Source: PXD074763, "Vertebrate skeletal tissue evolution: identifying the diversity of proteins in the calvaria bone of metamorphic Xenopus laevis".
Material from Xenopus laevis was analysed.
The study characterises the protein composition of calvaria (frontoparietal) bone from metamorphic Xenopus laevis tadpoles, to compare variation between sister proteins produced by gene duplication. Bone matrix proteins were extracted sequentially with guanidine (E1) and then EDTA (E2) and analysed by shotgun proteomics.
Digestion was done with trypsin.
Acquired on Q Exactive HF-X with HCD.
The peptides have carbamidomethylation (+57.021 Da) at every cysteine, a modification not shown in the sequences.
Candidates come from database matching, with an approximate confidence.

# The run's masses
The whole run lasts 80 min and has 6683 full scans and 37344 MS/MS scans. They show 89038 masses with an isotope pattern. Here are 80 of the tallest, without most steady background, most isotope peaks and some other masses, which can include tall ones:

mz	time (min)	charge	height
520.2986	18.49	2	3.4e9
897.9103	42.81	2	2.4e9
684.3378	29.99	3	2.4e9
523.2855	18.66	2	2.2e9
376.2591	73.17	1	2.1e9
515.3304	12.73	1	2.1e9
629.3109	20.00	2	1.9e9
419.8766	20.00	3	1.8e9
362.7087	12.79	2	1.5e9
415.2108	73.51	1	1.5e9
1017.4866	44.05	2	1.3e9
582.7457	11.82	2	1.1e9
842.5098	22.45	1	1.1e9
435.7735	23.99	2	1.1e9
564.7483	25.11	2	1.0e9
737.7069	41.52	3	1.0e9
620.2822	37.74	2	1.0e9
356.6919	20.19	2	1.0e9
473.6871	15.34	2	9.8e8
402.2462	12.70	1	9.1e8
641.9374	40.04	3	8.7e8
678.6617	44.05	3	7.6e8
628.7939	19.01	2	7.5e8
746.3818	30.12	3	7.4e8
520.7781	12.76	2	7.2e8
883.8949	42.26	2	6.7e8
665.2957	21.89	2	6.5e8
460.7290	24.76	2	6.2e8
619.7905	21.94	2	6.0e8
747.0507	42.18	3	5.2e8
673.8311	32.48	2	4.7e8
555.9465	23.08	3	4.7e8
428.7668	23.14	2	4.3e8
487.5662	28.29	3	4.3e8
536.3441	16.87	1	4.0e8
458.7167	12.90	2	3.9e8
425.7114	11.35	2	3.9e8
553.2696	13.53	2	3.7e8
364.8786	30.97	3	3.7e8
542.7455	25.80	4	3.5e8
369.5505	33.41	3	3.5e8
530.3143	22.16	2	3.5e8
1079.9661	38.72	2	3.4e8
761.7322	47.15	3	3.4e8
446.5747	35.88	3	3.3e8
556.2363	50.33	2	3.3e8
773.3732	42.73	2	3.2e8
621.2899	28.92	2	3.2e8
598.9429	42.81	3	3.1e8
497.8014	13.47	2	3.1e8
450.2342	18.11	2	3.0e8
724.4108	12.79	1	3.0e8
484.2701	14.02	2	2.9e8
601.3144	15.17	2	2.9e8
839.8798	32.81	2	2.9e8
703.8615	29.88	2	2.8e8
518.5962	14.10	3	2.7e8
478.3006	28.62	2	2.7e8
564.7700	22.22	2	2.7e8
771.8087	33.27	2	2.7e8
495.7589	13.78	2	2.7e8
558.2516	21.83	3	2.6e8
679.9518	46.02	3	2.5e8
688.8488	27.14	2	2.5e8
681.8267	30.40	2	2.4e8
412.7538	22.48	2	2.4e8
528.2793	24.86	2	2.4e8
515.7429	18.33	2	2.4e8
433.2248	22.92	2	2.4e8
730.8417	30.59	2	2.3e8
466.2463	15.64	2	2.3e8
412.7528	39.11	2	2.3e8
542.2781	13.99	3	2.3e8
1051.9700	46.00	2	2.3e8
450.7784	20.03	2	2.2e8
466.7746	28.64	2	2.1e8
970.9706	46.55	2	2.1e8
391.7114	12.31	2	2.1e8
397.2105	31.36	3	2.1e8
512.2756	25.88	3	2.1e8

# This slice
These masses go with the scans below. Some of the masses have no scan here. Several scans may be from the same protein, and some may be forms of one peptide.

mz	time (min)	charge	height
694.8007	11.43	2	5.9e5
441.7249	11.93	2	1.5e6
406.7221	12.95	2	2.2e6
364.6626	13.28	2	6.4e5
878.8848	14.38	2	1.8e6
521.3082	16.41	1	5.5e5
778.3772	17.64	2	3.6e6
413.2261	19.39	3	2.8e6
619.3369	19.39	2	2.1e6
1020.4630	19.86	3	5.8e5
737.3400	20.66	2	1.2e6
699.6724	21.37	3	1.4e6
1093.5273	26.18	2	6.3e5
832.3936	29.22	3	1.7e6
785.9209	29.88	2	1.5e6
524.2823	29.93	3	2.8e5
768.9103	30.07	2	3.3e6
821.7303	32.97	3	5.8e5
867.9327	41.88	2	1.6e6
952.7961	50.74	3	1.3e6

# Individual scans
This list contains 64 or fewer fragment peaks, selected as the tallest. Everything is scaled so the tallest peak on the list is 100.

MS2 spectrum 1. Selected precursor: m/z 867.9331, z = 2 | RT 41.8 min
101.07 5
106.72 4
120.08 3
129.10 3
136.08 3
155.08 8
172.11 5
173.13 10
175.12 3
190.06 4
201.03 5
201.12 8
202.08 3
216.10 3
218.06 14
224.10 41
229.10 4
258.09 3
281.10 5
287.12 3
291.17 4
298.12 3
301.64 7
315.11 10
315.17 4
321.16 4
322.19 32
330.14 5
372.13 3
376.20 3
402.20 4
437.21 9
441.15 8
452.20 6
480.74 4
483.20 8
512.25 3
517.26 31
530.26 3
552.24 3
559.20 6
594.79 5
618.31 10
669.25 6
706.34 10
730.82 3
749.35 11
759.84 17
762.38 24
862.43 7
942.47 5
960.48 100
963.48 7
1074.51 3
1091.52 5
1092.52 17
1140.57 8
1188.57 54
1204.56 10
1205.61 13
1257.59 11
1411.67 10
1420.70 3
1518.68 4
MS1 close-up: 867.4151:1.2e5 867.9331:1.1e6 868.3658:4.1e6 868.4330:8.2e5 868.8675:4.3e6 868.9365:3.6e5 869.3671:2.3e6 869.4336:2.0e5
Assignments:
- y3 +GSK, 291.17
- y5 +PE, 517.26
- y6 +T, 618.31
- y7 +M, 749.35
- y8 +I, 862.43
- y9 +T, 963.48
- y10 +E, 1092.52
- y11 +I, 1205.61
- y13 +SQ, 1420.70
- b2 +SL, 201.12
- b3 +N, 315.17
- b4 +S, 402.20
- b5 +Q, 530.26
- y1-H2O, 129.10
- y10-H2O, 1074.51
- y11-NH3, 1188.57
- y11-NH3(2+), 594.79
- b5-H2O, 512.25
- a2, 173.13
- internal NSQ, 330.14
- imm Q, 101.07
Suggested sequence: SLNSQIETIMTPEGSK (99%)
Protein: Collagen type I alpha 2 L homeolog isoform X1 (col1a2.L, A0A1L8FVR5)
Probable second peptide in the scan: GCPGCPM(+15.99)PTPLDDFR/2 at m/z 868.36, with y1 175.12, b2 218.06, b3 315.11, y2 322.19, b4 372.13, y3 437.21, y4 552.24, y6 762.38, y8 960.48, y10 1204.56, y13 1518.68

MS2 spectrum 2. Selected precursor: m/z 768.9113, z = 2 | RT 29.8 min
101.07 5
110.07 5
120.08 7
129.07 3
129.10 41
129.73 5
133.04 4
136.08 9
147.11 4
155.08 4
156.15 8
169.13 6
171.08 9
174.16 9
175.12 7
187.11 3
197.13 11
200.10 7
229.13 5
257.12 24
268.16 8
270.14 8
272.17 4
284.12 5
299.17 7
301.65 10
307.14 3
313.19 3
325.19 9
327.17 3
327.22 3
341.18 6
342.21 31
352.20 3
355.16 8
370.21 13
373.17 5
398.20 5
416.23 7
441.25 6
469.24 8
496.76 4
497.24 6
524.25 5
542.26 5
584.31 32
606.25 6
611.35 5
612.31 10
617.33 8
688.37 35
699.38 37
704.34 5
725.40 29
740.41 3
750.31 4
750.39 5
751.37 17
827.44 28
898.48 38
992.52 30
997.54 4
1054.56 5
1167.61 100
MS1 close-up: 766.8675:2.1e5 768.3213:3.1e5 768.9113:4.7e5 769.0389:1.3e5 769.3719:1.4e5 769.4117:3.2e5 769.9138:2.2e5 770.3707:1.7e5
Assignments:
- y1 +R, 175.12
- y4 +P(+15.99)GA, 416.23
- y7 +P(+15.99)GL, 699.38
- y9 +GA, 827.44
- y10 +A, 898.48
- y11 +V, 997.54
- y12 +G, 1054.56
- y13 +P(+15.99), 1167.61
- y13(2+), 584.31
- b2 +GA, 129.07
- b3 +A, 200.10
- b4 +G, 257.12
- b5 +L, 370.21
- y2-NH3, 229.13
- b5-H2O, 352.20
- a2, 101.07
- a5, 342.21
- internal P(+15.99)G, 171.08
- internal P(+15.99)GV, 270.14
- internal VAGA, 299.17
- internal AAGL, 313.19
- internal GLP(+15.99)G, 341.18
- internal P(+15.99)GVAG, 398.20
- internal P(+15.99)GVAGA, 469.24
Suggested sequence: GAAGLP(+15.99)GVAGAP(+15.99)GLP(+15.99)GAR (75%) / another sequence or form (25%)
Protein: Collagen type I alpha 2 L homeolog isoform X1 (col1a2.L, A0A1L8FVR5), if the peptide is right

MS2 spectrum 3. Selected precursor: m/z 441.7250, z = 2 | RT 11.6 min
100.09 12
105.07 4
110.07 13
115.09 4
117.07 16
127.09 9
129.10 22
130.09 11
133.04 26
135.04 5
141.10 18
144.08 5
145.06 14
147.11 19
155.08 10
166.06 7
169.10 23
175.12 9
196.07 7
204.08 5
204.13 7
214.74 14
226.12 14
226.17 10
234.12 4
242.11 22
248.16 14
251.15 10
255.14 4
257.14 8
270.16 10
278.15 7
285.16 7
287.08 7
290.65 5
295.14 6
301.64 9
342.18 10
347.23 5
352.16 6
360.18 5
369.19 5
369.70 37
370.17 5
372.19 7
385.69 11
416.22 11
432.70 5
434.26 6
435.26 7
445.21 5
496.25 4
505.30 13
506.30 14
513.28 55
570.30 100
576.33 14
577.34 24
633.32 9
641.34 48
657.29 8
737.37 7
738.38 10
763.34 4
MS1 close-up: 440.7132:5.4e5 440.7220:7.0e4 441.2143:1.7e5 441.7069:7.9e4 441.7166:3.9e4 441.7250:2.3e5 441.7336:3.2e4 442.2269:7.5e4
Assignments:
- y1 +R, 175.12
- y4 +SGP, 416.22
- y5 +P, 513.28
- y5(2+), 257.14
- y6 +G, 570.30
- y7 +A, 641.34
- y8(2+) +P, 369.70
- b2 +SG, 145.06
- b3 +P, 242.11
- b5 +AG, 370.17
- y2-NH3, 255.14
- y5-NH3, 496.25
- b4-H2O, 295.14
- b5-H2O, 352.16
- a2, 117.07
- a5, 342.18
- internal GP-CO, 127.09
- internal PA-CO, 141.10
- internal GP, 155.08
- internal PA, 169.10
- internal GPA, 226.12
Suggested sequence: SGPAGPSGPR (99%)
Protein: Collagen type I alpha 2 L homeolog isoform X1 (col1a2.L, A0A1L8FVR5)

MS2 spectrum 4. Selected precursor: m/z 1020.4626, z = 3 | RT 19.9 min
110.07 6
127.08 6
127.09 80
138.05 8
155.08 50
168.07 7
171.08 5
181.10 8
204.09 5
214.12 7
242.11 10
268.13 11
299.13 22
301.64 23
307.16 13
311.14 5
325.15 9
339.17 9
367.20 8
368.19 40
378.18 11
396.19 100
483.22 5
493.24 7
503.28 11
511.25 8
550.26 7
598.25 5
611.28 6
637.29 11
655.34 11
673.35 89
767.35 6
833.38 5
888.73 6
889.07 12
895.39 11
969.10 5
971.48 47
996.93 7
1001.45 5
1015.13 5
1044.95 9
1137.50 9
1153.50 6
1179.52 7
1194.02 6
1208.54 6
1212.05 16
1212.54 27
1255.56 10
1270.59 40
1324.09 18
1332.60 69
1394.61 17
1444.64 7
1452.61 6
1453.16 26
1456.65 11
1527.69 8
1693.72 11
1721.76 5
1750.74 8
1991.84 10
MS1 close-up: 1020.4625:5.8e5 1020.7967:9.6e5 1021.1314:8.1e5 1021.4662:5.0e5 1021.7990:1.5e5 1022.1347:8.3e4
Assignments:
- y5, 503.28
- y7 +P(+15.99)G, 673.35
- y10 +P(+15.99)GQ, 971.48
- y13 +P(+15.99)GE, 1270.59
- y15 +GE, 1456.65
- y16 +A, 1527.69
- y18 +GH, 1721.76
- y25(2+), 1212.05
- y26(2+) +S, 1255.56
- y28(2+) +PG, 1332.60
- y31(2+) +P(+15.99)GA, 1453.16
- y31(3+), 969.10
- y32(3+) +P, 1001.45
- b2 +GP, 155.08
- b3 +P(+15.99), 268.13
- b4 +G, 325.15
- b5 +A, 396.19
- b6 +P, 493.24
- b7 +G, 550.26
- b8 +S, 637.29
- b20(2+), 895.39
- b23(2+) +P(+15.99)GE, 1044.95
- b26(2+) +P(+15.99)GQ, 1194.02
- y7-H2O, 655.34
- y28-NH3(2+), 1324.09
- y31-NH3(2+), 1444.64
- b5-H2O, 378.18
- a2, 127.09
- a5, 368.19
- internal P(+15.99)G, 171.08
- internal QP(+15.99)-CO, 214.12
- internal QP(+15.99), 242.11
- internal P(+15.99)GQ, 299.13
- internal PP(+15.99)GA, 339.17
- internal P(+15.99)GAPGS, 483.22
- internal P(+15.99)GEP(+15.99)GQ, 598.25
- imm H, 110.07
- y25(2+) isotope, 1212.54
Suggested sequence: GPP(+15.99)GAPGSP(+15.99)GAQGFQGHAGEP(+15.99)GEP(+15.99)GQP(+15.99)GP(+15.99)VGSK (40%) / another sequence or form (60%)
Protein: Collagen type I alpha 2 L homeolog isoform X1 (col1a2.L, A0A1L8FVR5), if the peptide is right

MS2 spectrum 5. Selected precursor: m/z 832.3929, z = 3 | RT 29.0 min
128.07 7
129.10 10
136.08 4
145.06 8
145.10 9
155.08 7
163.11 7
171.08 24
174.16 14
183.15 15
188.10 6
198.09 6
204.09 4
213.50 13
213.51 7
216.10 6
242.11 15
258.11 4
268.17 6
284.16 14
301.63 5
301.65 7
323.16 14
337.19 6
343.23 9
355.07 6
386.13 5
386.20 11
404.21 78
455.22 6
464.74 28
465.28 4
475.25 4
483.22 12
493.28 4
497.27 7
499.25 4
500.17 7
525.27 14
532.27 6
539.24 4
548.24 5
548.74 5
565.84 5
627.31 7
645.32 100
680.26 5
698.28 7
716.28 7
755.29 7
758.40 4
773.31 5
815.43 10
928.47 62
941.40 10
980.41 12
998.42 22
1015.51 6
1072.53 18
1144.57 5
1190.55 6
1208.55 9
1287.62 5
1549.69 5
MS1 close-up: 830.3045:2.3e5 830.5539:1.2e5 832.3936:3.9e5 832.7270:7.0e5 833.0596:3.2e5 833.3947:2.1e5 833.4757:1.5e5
Assignments: none
Suggested sequence: not identified

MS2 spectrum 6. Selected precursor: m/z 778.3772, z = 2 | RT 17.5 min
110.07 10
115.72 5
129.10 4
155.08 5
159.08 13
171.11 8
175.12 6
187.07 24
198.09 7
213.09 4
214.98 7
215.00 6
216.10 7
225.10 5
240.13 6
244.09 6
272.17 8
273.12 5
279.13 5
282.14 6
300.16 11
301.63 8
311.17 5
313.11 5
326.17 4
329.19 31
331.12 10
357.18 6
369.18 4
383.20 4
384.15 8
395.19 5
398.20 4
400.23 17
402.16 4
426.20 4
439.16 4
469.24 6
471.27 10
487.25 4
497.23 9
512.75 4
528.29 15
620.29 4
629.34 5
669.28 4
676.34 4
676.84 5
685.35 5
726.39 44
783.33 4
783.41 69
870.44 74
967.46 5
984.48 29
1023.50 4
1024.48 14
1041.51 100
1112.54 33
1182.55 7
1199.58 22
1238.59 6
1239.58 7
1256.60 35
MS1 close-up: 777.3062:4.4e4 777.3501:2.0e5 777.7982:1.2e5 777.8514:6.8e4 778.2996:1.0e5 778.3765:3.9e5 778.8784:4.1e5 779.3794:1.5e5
Assignments:
- y1 +R, 175.12
- y2 +P, 272.17
- y3 +G, 329.19
- y4 +A, 400.23
- y5 +A, 471.27
- y6 +G, 528.29
- y7 +T, 629.34
- y8 +P, 726.39
- y9 +G, 783.41
- y10 +S, 870.44
- y11 +N, 984.48
- y12 +G, 1041.51
- y13 +A, 1112.54
- y14 +S, 1199.58
- y15 +G, 1256.60
- y16(2+) +I, 685.35
- b2 +GE, 187.07
- b3 +I, 300.16
- b4 +G, 357.18
- y4-NH3, 383.20
- y11-NH3, 967.46
- y12-H2O, 1023.50
- y12-NH3, 1024.48
- y12-NH3(2+), 512.75
- y14-NH3, 1182.55
- y15-H2O, 1238.59
- y15-NH3, 1239.58
- y15-NH3(2+), 620.29
- y16-H2O(2+), 676.34
- b3-H2O, 282.14
- b5-H2O, 426.20
- b6-H2O, 497.23
- b8-NH3, 669.28
- a2, 159.08
- internal GP, 155.08
- internal IG, 171.11
- internal GSA-H2O, 198.09
- internal GSA, 216.10
- internal GSAG, 273.12
- internal PTGAA, 398.20
- y16-H2O(2+) isotope, 676.84
Suggested sequence: GEIGSAGNSGPTGAAGPR (99%)
Protein: Collagen type I alpha 2 L homeolog isoform X1 (col1a2.L, A0A1L8FVR5)

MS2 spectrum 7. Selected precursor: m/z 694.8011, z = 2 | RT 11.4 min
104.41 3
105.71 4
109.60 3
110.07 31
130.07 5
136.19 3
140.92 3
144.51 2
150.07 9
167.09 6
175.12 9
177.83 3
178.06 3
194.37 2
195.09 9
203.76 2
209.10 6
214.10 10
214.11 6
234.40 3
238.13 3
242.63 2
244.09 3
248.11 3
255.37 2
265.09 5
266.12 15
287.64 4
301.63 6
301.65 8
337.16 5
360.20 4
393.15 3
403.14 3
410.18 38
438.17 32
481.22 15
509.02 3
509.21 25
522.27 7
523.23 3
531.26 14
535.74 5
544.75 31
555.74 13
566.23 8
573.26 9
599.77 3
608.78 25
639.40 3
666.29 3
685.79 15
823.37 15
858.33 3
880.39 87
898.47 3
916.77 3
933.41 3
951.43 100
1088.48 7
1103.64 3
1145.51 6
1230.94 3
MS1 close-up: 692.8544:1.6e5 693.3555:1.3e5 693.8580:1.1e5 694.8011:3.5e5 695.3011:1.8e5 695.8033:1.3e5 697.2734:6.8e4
Assignments:
- y1 +R, 175.12
- y3 +QG, 360.20
- y5 +GN, 531.26
- y7 +EY, 823.37
- y8 +G, 880.39
- y9 +A, 951.43
- y10 +H, 1088.48
- y10(2+), 544.75
- y11 +G, 1145.51
- y11(2+), 573.26
- y12(2+) +A, 608.78
- y13(2+) +D, 666.29
- b3 +GDA, 244.09
- b5 +GH, 438.17
- b6 +A, 509.21
- b7 +G, 566.23
- b9 +EY, 858.33
- y9-H2O, 933.41
- y10-H2O(2+), 535.74
- y12-H2O(2+), 599.77
- a5, 410.18
- a6, 481.22
- precursor-H2O(2+), 685.79
- internal GH-CO, 167.09
- internal GH, 195.09
- internal HA, 209.10
- internal AGH, 266.12
- internal AGHA, 337.16
- imm H, 110.07
Suggested sequence: GDAGHAGEYGNQGR (99%)
Protein: Collagen type I alpha 2 L homeolog isoform X1 (col1a2.L, A0A1L8FVR5)

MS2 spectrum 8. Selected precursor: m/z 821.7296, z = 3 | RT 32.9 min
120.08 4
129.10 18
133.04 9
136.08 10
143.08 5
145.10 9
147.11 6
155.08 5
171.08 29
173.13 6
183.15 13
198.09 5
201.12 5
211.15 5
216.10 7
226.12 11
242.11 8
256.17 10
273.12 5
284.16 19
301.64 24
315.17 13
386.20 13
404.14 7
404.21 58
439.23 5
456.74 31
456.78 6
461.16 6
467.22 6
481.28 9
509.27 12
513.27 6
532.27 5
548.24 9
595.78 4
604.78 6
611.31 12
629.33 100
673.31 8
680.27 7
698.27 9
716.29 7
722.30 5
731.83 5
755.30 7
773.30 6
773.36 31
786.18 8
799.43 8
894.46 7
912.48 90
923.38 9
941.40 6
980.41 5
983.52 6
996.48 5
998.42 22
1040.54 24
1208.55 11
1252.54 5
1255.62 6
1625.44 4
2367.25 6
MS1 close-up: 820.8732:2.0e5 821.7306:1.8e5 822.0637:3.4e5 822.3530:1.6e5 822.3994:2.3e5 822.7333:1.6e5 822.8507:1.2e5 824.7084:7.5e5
Assignments:
- y1 +K, 147.11
- y7, 629.33
- y7(2+), 315.17
- y9 +GL, 799.43
- y10 +P(+15.99), 912.48
- y10(2+), 456.74
- y11 +A, 983.52
- y12 +G, 1040.54
- y15 +GSA, 1255.62
- b5, 404.14
- b6 +G, 461.16
- b9 +GPT, 716.29
- b10 +G, 773.30
- b12 +PA, 941.40
- b13 +G, 998.42
- b15 +PI, 1208.55
- y1-H2O, 129.10
- y2-NH3, 201.12
- b9-H2O, 698.27
- b10-H2O, 755.30
- b12-H2O, 923.38
- b13-H2O, 980.41
- internal P(+15.99)G-CO, 143.08
- internal GP, 155.08
- internal P(+15.99)G, 171.08
- internal PI-CO, 183.15
- internal GSA-H2O, 198.09
- internal PI, 211.15
- internal GSA, 216.10
- internal GPA, 226.12
- internal GAP(+15.99), 242.11
- internal GSAG, 273.12
- internal P(+15.99)GL, 284.16
Suggested sequence: GSDGSGGPTGPAGPIGSAGAP(+15.99)GLP(+15.99)GAP(+15.99)GAK (40%) / another sequence or form (60%)
Protein: Collagen type I alpha 2 L homeolog isoform X1 (col1a2.L, A0A1L8FVR5), if the peptide is right

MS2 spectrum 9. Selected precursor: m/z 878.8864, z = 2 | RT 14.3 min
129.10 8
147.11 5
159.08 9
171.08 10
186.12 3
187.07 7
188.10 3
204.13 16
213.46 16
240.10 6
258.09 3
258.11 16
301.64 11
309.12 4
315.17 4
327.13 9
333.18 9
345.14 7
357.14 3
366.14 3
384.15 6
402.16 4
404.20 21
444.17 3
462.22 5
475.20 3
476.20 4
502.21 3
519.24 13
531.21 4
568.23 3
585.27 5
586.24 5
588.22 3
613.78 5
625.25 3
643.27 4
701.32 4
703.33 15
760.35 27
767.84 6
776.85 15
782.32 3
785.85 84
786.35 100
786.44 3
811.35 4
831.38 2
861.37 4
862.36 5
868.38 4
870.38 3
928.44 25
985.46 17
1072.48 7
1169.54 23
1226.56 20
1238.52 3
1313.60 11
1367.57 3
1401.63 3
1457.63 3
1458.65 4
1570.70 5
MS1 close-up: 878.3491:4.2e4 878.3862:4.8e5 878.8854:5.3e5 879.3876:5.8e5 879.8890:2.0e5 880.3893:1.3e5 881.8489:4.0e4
Assignments:
- y1 +K, 147.11
- y2 +G, 204.13
- y3 +E, 333.18
- y4 +E, 462.22
- y5 +G, 519.24
- y7 +PS, 703.33
- y8 +G, 760.35
- y9 +A, 831.38
- y10 +P, 928.44
- y11 +G, 985.46
- y12 +S, 1072.48
- y13 +P, 1169.54
- y13(2+), 585.27
- y14 +G, 1226.56
- y14(2+), 613.78
- y15 +S, 1313.60
- y17 +GS, 1457.63
- y18 +P(+15.99), 1570.70
- y18(2+), 785.85
- b2 +GE, 187.07
- b4 +P(+15.99)G, 357.14
- b5 +S, 444.17
- b6 +S, 531.21
- b7 +G, 588.22
- b15, 1238.52
- y1-H2O, 129.10
- y2-H2O, 186.12
- y3-H2O, 315.17
- y5-NH3, 502.21
- y18-H2O(2+), 776.85
- a2, 159.08
- internal P(+15.99)G, 171.08
- internal P(+15.99)GS-H2O, 240.10
- internal P(+15.99)GS, 258.11
- internal P(+15.99)GSS, 345.14
- internal P(+15.99)GSSG, 402.16
- y18(2+) isotope, 786.35
- y17 isotope, 1458.65
Suggested sequence: GEP(+15.99)GSSGPSGPAGPSGEEGK (90%)
Protein: Collagen type I alpha 2 L homeolog isoform X1 (col1a2.L, A0A1L8FVR5)

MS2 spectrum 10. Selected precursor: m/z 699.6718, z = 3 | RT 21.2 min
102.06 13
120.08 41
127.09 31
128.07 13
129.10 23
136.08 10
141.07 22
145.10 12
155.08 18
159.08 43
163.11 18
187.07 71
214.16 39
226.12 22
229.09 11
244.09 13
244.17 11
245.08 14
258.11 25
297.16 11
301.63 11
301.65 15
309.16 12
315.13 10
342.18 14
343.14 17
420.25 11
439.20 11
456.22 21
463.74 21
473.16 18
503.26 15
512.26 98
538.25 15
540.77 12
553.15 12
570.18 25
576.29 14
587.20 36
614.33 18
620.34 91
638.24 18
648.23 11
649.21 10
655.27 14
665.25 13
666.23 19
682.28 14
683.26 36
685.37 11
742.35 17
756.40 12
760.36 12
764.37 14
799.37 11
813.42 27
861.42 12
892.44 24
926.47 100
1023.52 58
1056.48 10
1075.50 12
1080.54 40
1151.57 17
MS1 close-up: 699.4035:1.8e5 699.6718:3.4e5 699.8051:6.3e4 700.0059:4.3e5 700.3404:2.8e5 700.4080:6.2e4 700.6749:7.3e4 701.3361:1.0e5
Assignments: none
Suggested sequence: unidentified

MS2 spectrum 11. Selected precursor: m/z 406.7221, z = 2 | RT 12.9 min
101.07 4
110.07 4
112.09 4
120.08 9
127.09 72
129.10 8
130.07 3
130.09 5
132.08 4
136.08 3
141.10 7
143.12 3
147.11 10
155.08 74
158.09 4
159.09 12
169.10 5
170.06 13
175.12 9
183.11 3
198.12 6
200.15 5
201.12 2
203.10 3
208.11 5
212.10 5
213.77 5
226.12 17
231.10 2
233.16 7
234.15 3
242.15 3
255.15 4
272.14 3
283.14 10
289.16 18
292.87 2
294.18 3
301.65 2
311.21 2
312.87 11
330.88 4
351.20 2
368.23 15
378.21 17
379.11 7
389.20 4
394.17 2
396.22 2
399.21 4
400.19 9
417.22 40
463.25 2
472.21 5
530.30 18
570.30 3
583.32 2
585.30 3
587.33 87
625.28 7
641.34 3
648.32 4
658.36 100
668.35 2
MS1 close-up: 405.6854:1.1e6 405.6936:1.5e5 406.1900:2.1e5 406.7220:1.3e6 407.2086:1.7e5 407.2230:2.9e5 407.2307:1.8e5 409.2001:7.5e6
Assignments:
- y1 +R, 175.12
- y3 +GG, 289.16
- y4 +Q, 417.22
- y5 +I, 530.30
- y6 +G, 587.33
- y7 +A, 658.36
- y8(2+) +P, 378.21
- b2 +GP, 155.08
- b3 +A, 226.12
- b4 +G, 283.14
- b5 +I, 396.22
- y1-NH3, 158.09
- y3-NH3, 272.14
- y4-H2O, 399.21
- y4-NH3, 400.19
- y6-NH3, 570.30
- y7-NH3, 641.34
- b3-H2O, 208.11
- a2, 127.09
- a3, 198.12
- a4, 255.15
- a5, 368.23
- internal PA-CO, 141.10
- internal PA, 169.10
- internal IQ, 242.15
- imm Q, 101.07
- imm R-NH3, 112.09
Suggested sequence: GPAGIQGGR (99%)
Protein: Collagen type I alpha 2 L homeolog isoform X1 (col1a2.L, A0A1L8FVR5)

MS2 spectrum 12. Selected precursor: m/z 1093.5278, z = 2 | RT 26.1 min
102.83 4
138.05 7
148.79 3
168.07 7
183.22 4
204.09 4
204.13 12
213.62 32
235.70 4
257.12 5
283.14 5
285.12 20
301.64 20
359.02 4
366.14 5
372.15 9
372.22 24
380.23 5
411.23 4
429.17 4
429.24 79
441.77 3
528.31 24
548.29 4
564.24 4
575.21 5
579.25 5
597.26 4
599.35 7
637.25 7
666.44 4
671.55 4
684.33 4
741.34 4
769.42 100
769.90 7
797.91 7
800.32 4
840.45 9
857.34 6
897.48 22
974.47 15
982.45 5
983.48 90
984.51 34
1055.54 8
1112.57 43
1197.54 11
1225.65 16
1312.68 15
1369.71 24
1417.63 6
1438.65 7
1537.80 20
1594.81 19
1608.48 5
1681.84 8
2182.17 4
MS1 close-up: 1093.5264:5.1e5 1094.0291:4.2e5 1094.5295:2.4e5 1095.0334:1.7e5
Assignments:
- y2 +GK, 204.13
- y4 +PA, 372.22
- y5 +G, 429.24
- y6 +V, 528.31
- y7 +A, 599.35
- y9 +P(+15.99)G, 769.42
- y10 +A, 840.45
- y11 +G, 897.48
- y12 +S, 984.51
- y13 +A, 1055.54
- y14 +G, 1112.57
- y15 +L, 1225.65
- y16 +S, 1312.68
- y17 +G, 1369.71
- y19 +PA, 1537.80
- y20 +G, 1594.81
- y20(2+), 797.91
- y21 +S, 1681.84
- y24(2+) +P(+15.99)GN, 983.48
- b17, 1417.63
- y24-H2O(2+), 974.47
- b6-NH3, 575.21
- b9-NH3, 800.32
- b10-NH3, 857.34
- internal GPAG, 283.14
- internal P(+15.99)GN, 285.12
- internal P(+15.99)GNS, 372.15
- internal P(+15.99)GNSG, 429.17
Suggested sequence: GYP(+15.99)GNSGPAGSLGASGAP(+15.99)GAVGPAGK (70%) / another sequence or form (30%)
Protein: Collagen type I alpha 2 L homeolog isoform X1 (col1a2.L, A0A1L8FVR5), if the peptide is right

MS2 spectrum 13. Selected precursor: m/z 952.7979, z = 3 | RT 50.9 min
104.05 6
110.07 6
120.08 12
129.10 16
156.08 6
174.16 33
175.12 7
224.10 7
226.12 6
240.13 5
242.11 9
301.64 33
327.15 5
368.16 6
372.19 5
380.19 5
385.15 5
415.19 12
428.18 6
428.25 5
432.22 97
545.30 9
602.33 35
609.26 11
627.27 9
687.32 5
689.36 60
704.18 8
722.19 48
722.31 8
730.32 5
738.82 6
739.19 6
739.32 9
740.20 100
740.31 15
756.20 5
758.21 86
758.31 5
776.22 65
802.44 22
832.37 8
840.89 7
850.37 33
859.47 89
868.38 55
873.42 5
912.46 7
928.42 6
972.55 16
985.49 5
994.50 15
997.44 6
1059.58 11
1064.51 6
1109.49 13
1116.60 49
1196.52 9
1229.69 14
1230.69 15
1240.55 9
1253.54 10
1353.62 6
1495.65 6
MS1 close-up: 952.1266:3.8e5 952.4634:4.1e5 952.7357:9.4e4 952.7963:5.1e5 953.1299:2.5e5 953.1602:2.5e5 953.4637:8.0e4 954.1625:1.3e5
Assignments:
- y1 +R, 175.12
- y4 +P(+15.99)GS, 432.22
- y5 +L, 545.30
- y6 +G, 602.33
- y7 +S, 689.36
- b3 +GPS, 242.11
- b5 +GE, 428.18
- b11, 868.38
- b14 +P(+15.99)GA, 1109.49
- b15 +S, 1196.52
- b16 +G, 1253.54
- y4-NH3, 415.19
- b3-H2O, 224.10
- b9-H2O, 722.31
- b11-H2O, 850.37
- internal GPA, 226.12
- imm F, 120.08
Suggested sequence: GPSGESGPAGAP(+15.99)GASGPSGVLGSLGFSGLP(+15.99)GSR (40%) / another sequence or form (60%)
Protein: Collagen type I alpha 2 L homeolog isoform X1 (col1a2.L, A0A1L8FVR5), if the peptide is right

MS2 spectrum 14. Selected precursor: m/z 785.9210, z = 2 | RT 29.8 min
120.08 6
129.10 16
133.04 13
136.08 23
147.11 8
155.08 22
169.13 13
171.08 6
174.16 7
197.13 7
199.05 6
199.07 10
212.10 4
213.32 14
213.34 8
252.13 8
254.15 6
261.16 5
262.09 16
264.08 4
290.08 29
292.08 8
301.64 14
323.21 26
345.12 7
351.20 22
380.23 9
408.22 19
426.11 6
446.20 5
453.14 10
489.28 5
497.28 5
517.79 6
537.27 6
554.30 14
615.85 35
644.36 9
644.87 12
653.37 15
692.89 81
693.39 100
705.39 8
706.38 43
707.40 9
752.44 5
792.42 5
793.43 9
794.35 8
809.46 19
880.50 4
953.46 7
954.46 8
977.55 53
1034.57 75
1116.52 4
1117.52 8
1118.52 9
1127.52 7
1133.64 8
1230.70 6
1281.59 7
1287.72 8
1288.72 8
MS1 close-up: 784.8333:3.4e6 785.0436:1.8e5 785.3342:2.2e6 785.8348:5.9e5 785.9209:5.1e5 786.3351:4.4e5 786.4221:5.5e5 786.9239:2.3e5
Assignments:
- y5, 497.28
- y6 +G, 554.30
- y7 +V, 653.37
- y8 +V, 752.44
- y9 +G, 809.46
- y10 +A, 880.50
- y11 +P, 977.55
- y11(2+), 489.28
- y12 +G, 1034.57
- y12(2+), 517.79
- y13 +V, 1133.64
- y14 +P, 1230.70
- y14(2+), 615.85
- y15 +G, 1287.72
- y15(2+), 644.36
- y16(2+) +P, 692.89
- b6, 537.27
- internal PGP, 252.13
- internal GPV, 254.15
- internal PGPV, 351.20
- internal PGPVG, 408.22
- y15(2+) isotope, 644.87
- y16(2+) isotope, 693.39
- y15 isotope, 1288.72
Suggested sequence: GEPGPVGPAGVVGPAGPR (99%)
Protein: a variant or close relative of Collagen type I alpha 2 L homeolog isoform X1 (col1a2.L, A0A1L8FVR5)

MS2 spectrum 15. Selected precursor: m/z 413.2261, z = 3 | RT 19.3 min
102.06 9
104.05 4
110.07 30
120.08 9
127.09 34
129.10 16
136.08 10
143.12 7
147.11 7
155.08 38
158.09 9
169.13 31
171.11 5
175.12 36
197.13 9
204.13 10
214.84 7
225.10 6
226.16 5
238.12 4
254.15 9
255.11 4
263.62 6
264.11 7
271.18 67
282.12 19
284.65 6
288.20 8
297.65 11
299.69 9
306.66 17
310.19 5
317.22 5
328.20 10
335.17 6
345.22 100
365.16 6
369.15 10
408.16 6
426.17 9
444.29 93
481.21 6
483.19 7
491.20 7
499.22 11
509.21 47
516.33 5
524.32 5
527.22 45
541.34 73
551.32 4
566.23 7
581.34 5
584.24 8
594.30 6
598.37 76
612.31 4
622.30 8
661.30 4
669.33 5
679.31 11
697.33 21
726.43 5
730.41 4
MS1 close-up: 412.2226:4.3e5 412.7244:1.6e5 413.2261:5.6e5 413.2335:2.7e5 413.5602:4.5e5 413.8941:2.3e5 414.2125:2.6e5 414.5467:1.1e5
Assignments:
- y1 +R, 175.12
- y2 +L, 288.20
- y3 +G, 345.22
- y4 +V, 444.29
- y5 +P, 541.34
- y5(2+), 271.18
- y6 +G, 598.37
- y6(2+), 299.69
- b3 +SGH, 282.12
- b4 +S, 369.15
- b5 +G, 426.17
- b6 +T, 527.22
- b8 +IG, 697.33
- y1-NH3, 158.09
- y3-NH3, 328.20
- y5-NH3, 524.32
- y6-NH3, 581.34
- b3-H2O, 264.11
- b5-H2O, 408.16
- b6-H2O, 509.21
- b6-H2O(2+), 255.11
- b7-H2O, 622.30
- b8-H2O, 679.31
- a6, 499.22
- a8, 669.33
- internal GP-CO, 127.09
- internal IG-CO, 143.12
- internal GP, 155.08
- internal PV-CO, 169.13
- internal IG, 171.11
- internal PV, 197.13
- internal HS, 225.10
- internal GPV, 254.15
- imm H, 110.07
Suggested sequence: SGHSGTIGPVGLR (99%)
Protein: Collagen type I alpha 2 L homeolog isoform X1 (col1a2.L, A0A1L8FVR5)

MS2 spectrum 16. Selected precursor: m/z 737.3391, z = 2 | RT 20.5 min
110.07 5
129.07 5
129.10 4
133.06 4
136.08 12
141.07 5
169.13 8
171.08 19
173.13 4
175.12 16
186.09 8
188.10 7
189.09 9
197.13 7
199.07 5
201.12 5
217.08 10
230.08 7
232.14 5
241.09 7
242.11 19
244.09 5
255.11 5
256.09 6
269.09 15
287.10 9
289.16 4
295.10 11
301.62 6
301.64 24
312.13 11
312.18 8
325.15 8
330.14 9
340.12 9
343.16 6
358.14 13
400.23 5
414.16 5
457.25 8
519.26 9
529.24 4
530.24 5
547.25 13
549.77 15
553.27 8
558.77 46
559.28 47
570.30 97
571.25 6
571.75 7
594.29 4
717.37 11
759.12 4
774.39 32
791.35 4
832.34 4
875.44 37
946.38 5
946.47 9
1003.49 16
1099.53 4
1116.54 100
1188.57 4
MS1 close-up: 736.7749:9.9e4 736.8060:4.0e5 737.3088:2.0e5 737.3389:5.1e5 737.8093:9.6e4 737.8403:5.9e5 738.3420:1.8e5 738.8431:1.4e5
Assignments:
- y1 +R, 175.12
- y2 +G, 232.14
- y4 +PA, 400.23
- y5 +G, 457.25
- y6 +P(+15.99), 570.30
- y7 +F, 717.37
- y8 +G, 774.39
- y9 +T, 875.44
- y10 +A, 946.47
- y11 +G, 1003.49
- y12 +P(+15.99), 1116.54
- y12(2+), 558.77
- y13(2+) +A, 594.29
- b3 +GDG, 230.08
- b4 +G, 287.10
- b5 +A, 358.14
- y6-NH3, 553.27
- y12-H2O(2+), 549.77
- b4-H2O, 269.09
- b5-H2O, 340.12
- a5, 330.14
- internal GA, 129.07
- internal P(+15.99)G, 171.08
- internal GGA, 186.09
- internal GAP(+15.99), 242.11
- internal P(+15.99)GAT, 343.16
- internal P(+15.99)GATGF, 547.25
- y12(2+) isotope, 559.28
Suggested sequence: GDGGAP(+15.99)GATGFP(+15.99)GPAGR (90%)
Protein: Collagen type I alpha 2 L homeolog isoform X1 (col1a2.L, A0A1L8FVR5)

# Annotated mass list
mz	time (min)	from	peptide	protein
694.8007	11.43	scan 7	GDAGHAGEYGNQGR	col1a2.L
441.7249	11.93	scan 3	SGPAGPSGPR	col1a2.L
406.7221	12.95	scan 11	GPAGIQGGR	col1a2.L
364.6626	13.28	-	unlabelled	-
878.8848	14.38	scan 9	GEP(+15.99)GSSGPSGPAGPSGEEGK	col1a2.L
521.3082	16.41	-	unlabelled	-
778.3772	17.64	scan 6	GEIGSAGNSGPTGAAGPR	col1a2.L
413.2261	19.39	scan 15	SGHSGTIGPVGLR	col1a2.L
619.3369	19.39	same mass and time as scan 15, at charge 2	SGHSGTIGPVGLR	col1a2.L
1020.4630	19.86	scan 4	GPP(+15.99)GAPGSP(+15.99)GAQGFQGHAGEP(+15.99)GEP(+15.99)GQP(+15.99)GP(+15.99)VGSK (only a guess)	col1a2.L, if the peptide is right
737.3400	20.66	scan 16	GDGGAP(+15.99)GATGFP(+15.99)GPAGR	col1a2.L
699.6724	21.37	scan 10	unlabelled	-
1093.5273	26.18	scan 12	GYP(+15.99)GNSGPAGSLGASGAP(+15.99)GAVGPAGK (uncertain)	col1a2.L, if the peptide is right
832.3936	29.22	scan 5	unlabelled	-
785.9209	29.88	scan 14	GEPGPVGPAGVVGPAGPR	a variant or close relative of col1a2.L
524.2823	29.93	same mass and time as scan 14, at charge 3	GEPGPVGPAGVVGPAGPR	a variant or close relative of col1a2.L
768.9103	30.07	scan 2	GAAGLP(+15.99)GVAGAP(+15.99)GLP(+15.99)GAR (uncertain)	col1a2.L, if the peptide is right
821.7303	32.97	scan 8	GSDGSGGPTGPAGPIGSAGAP(+15.99)GLP(+15.99)GAP(+15.99)GAK (only a guess)	col1a2.L, if the peptide is right
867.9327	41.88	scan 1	SLNSQIETIMTPEGSK	col1a2.L
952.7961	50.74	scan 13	GPSGESGPAGAP(+15.99)GASGPSGVLGSLGFSGLP(+15.99)GSR (only a guess)	col1a2.L, if the peptide is right

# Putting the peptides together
- Scans 1, 3, 6, 7, 9, 11, 14, 15 and 16: 9 peptides of Collagen type I alpha 2 L homeolog isoform X1 (col1a2.L, A0A1L8FVR5) or of its close relatives. Scans 2, 4, 8, 12 and 13 may belong here too.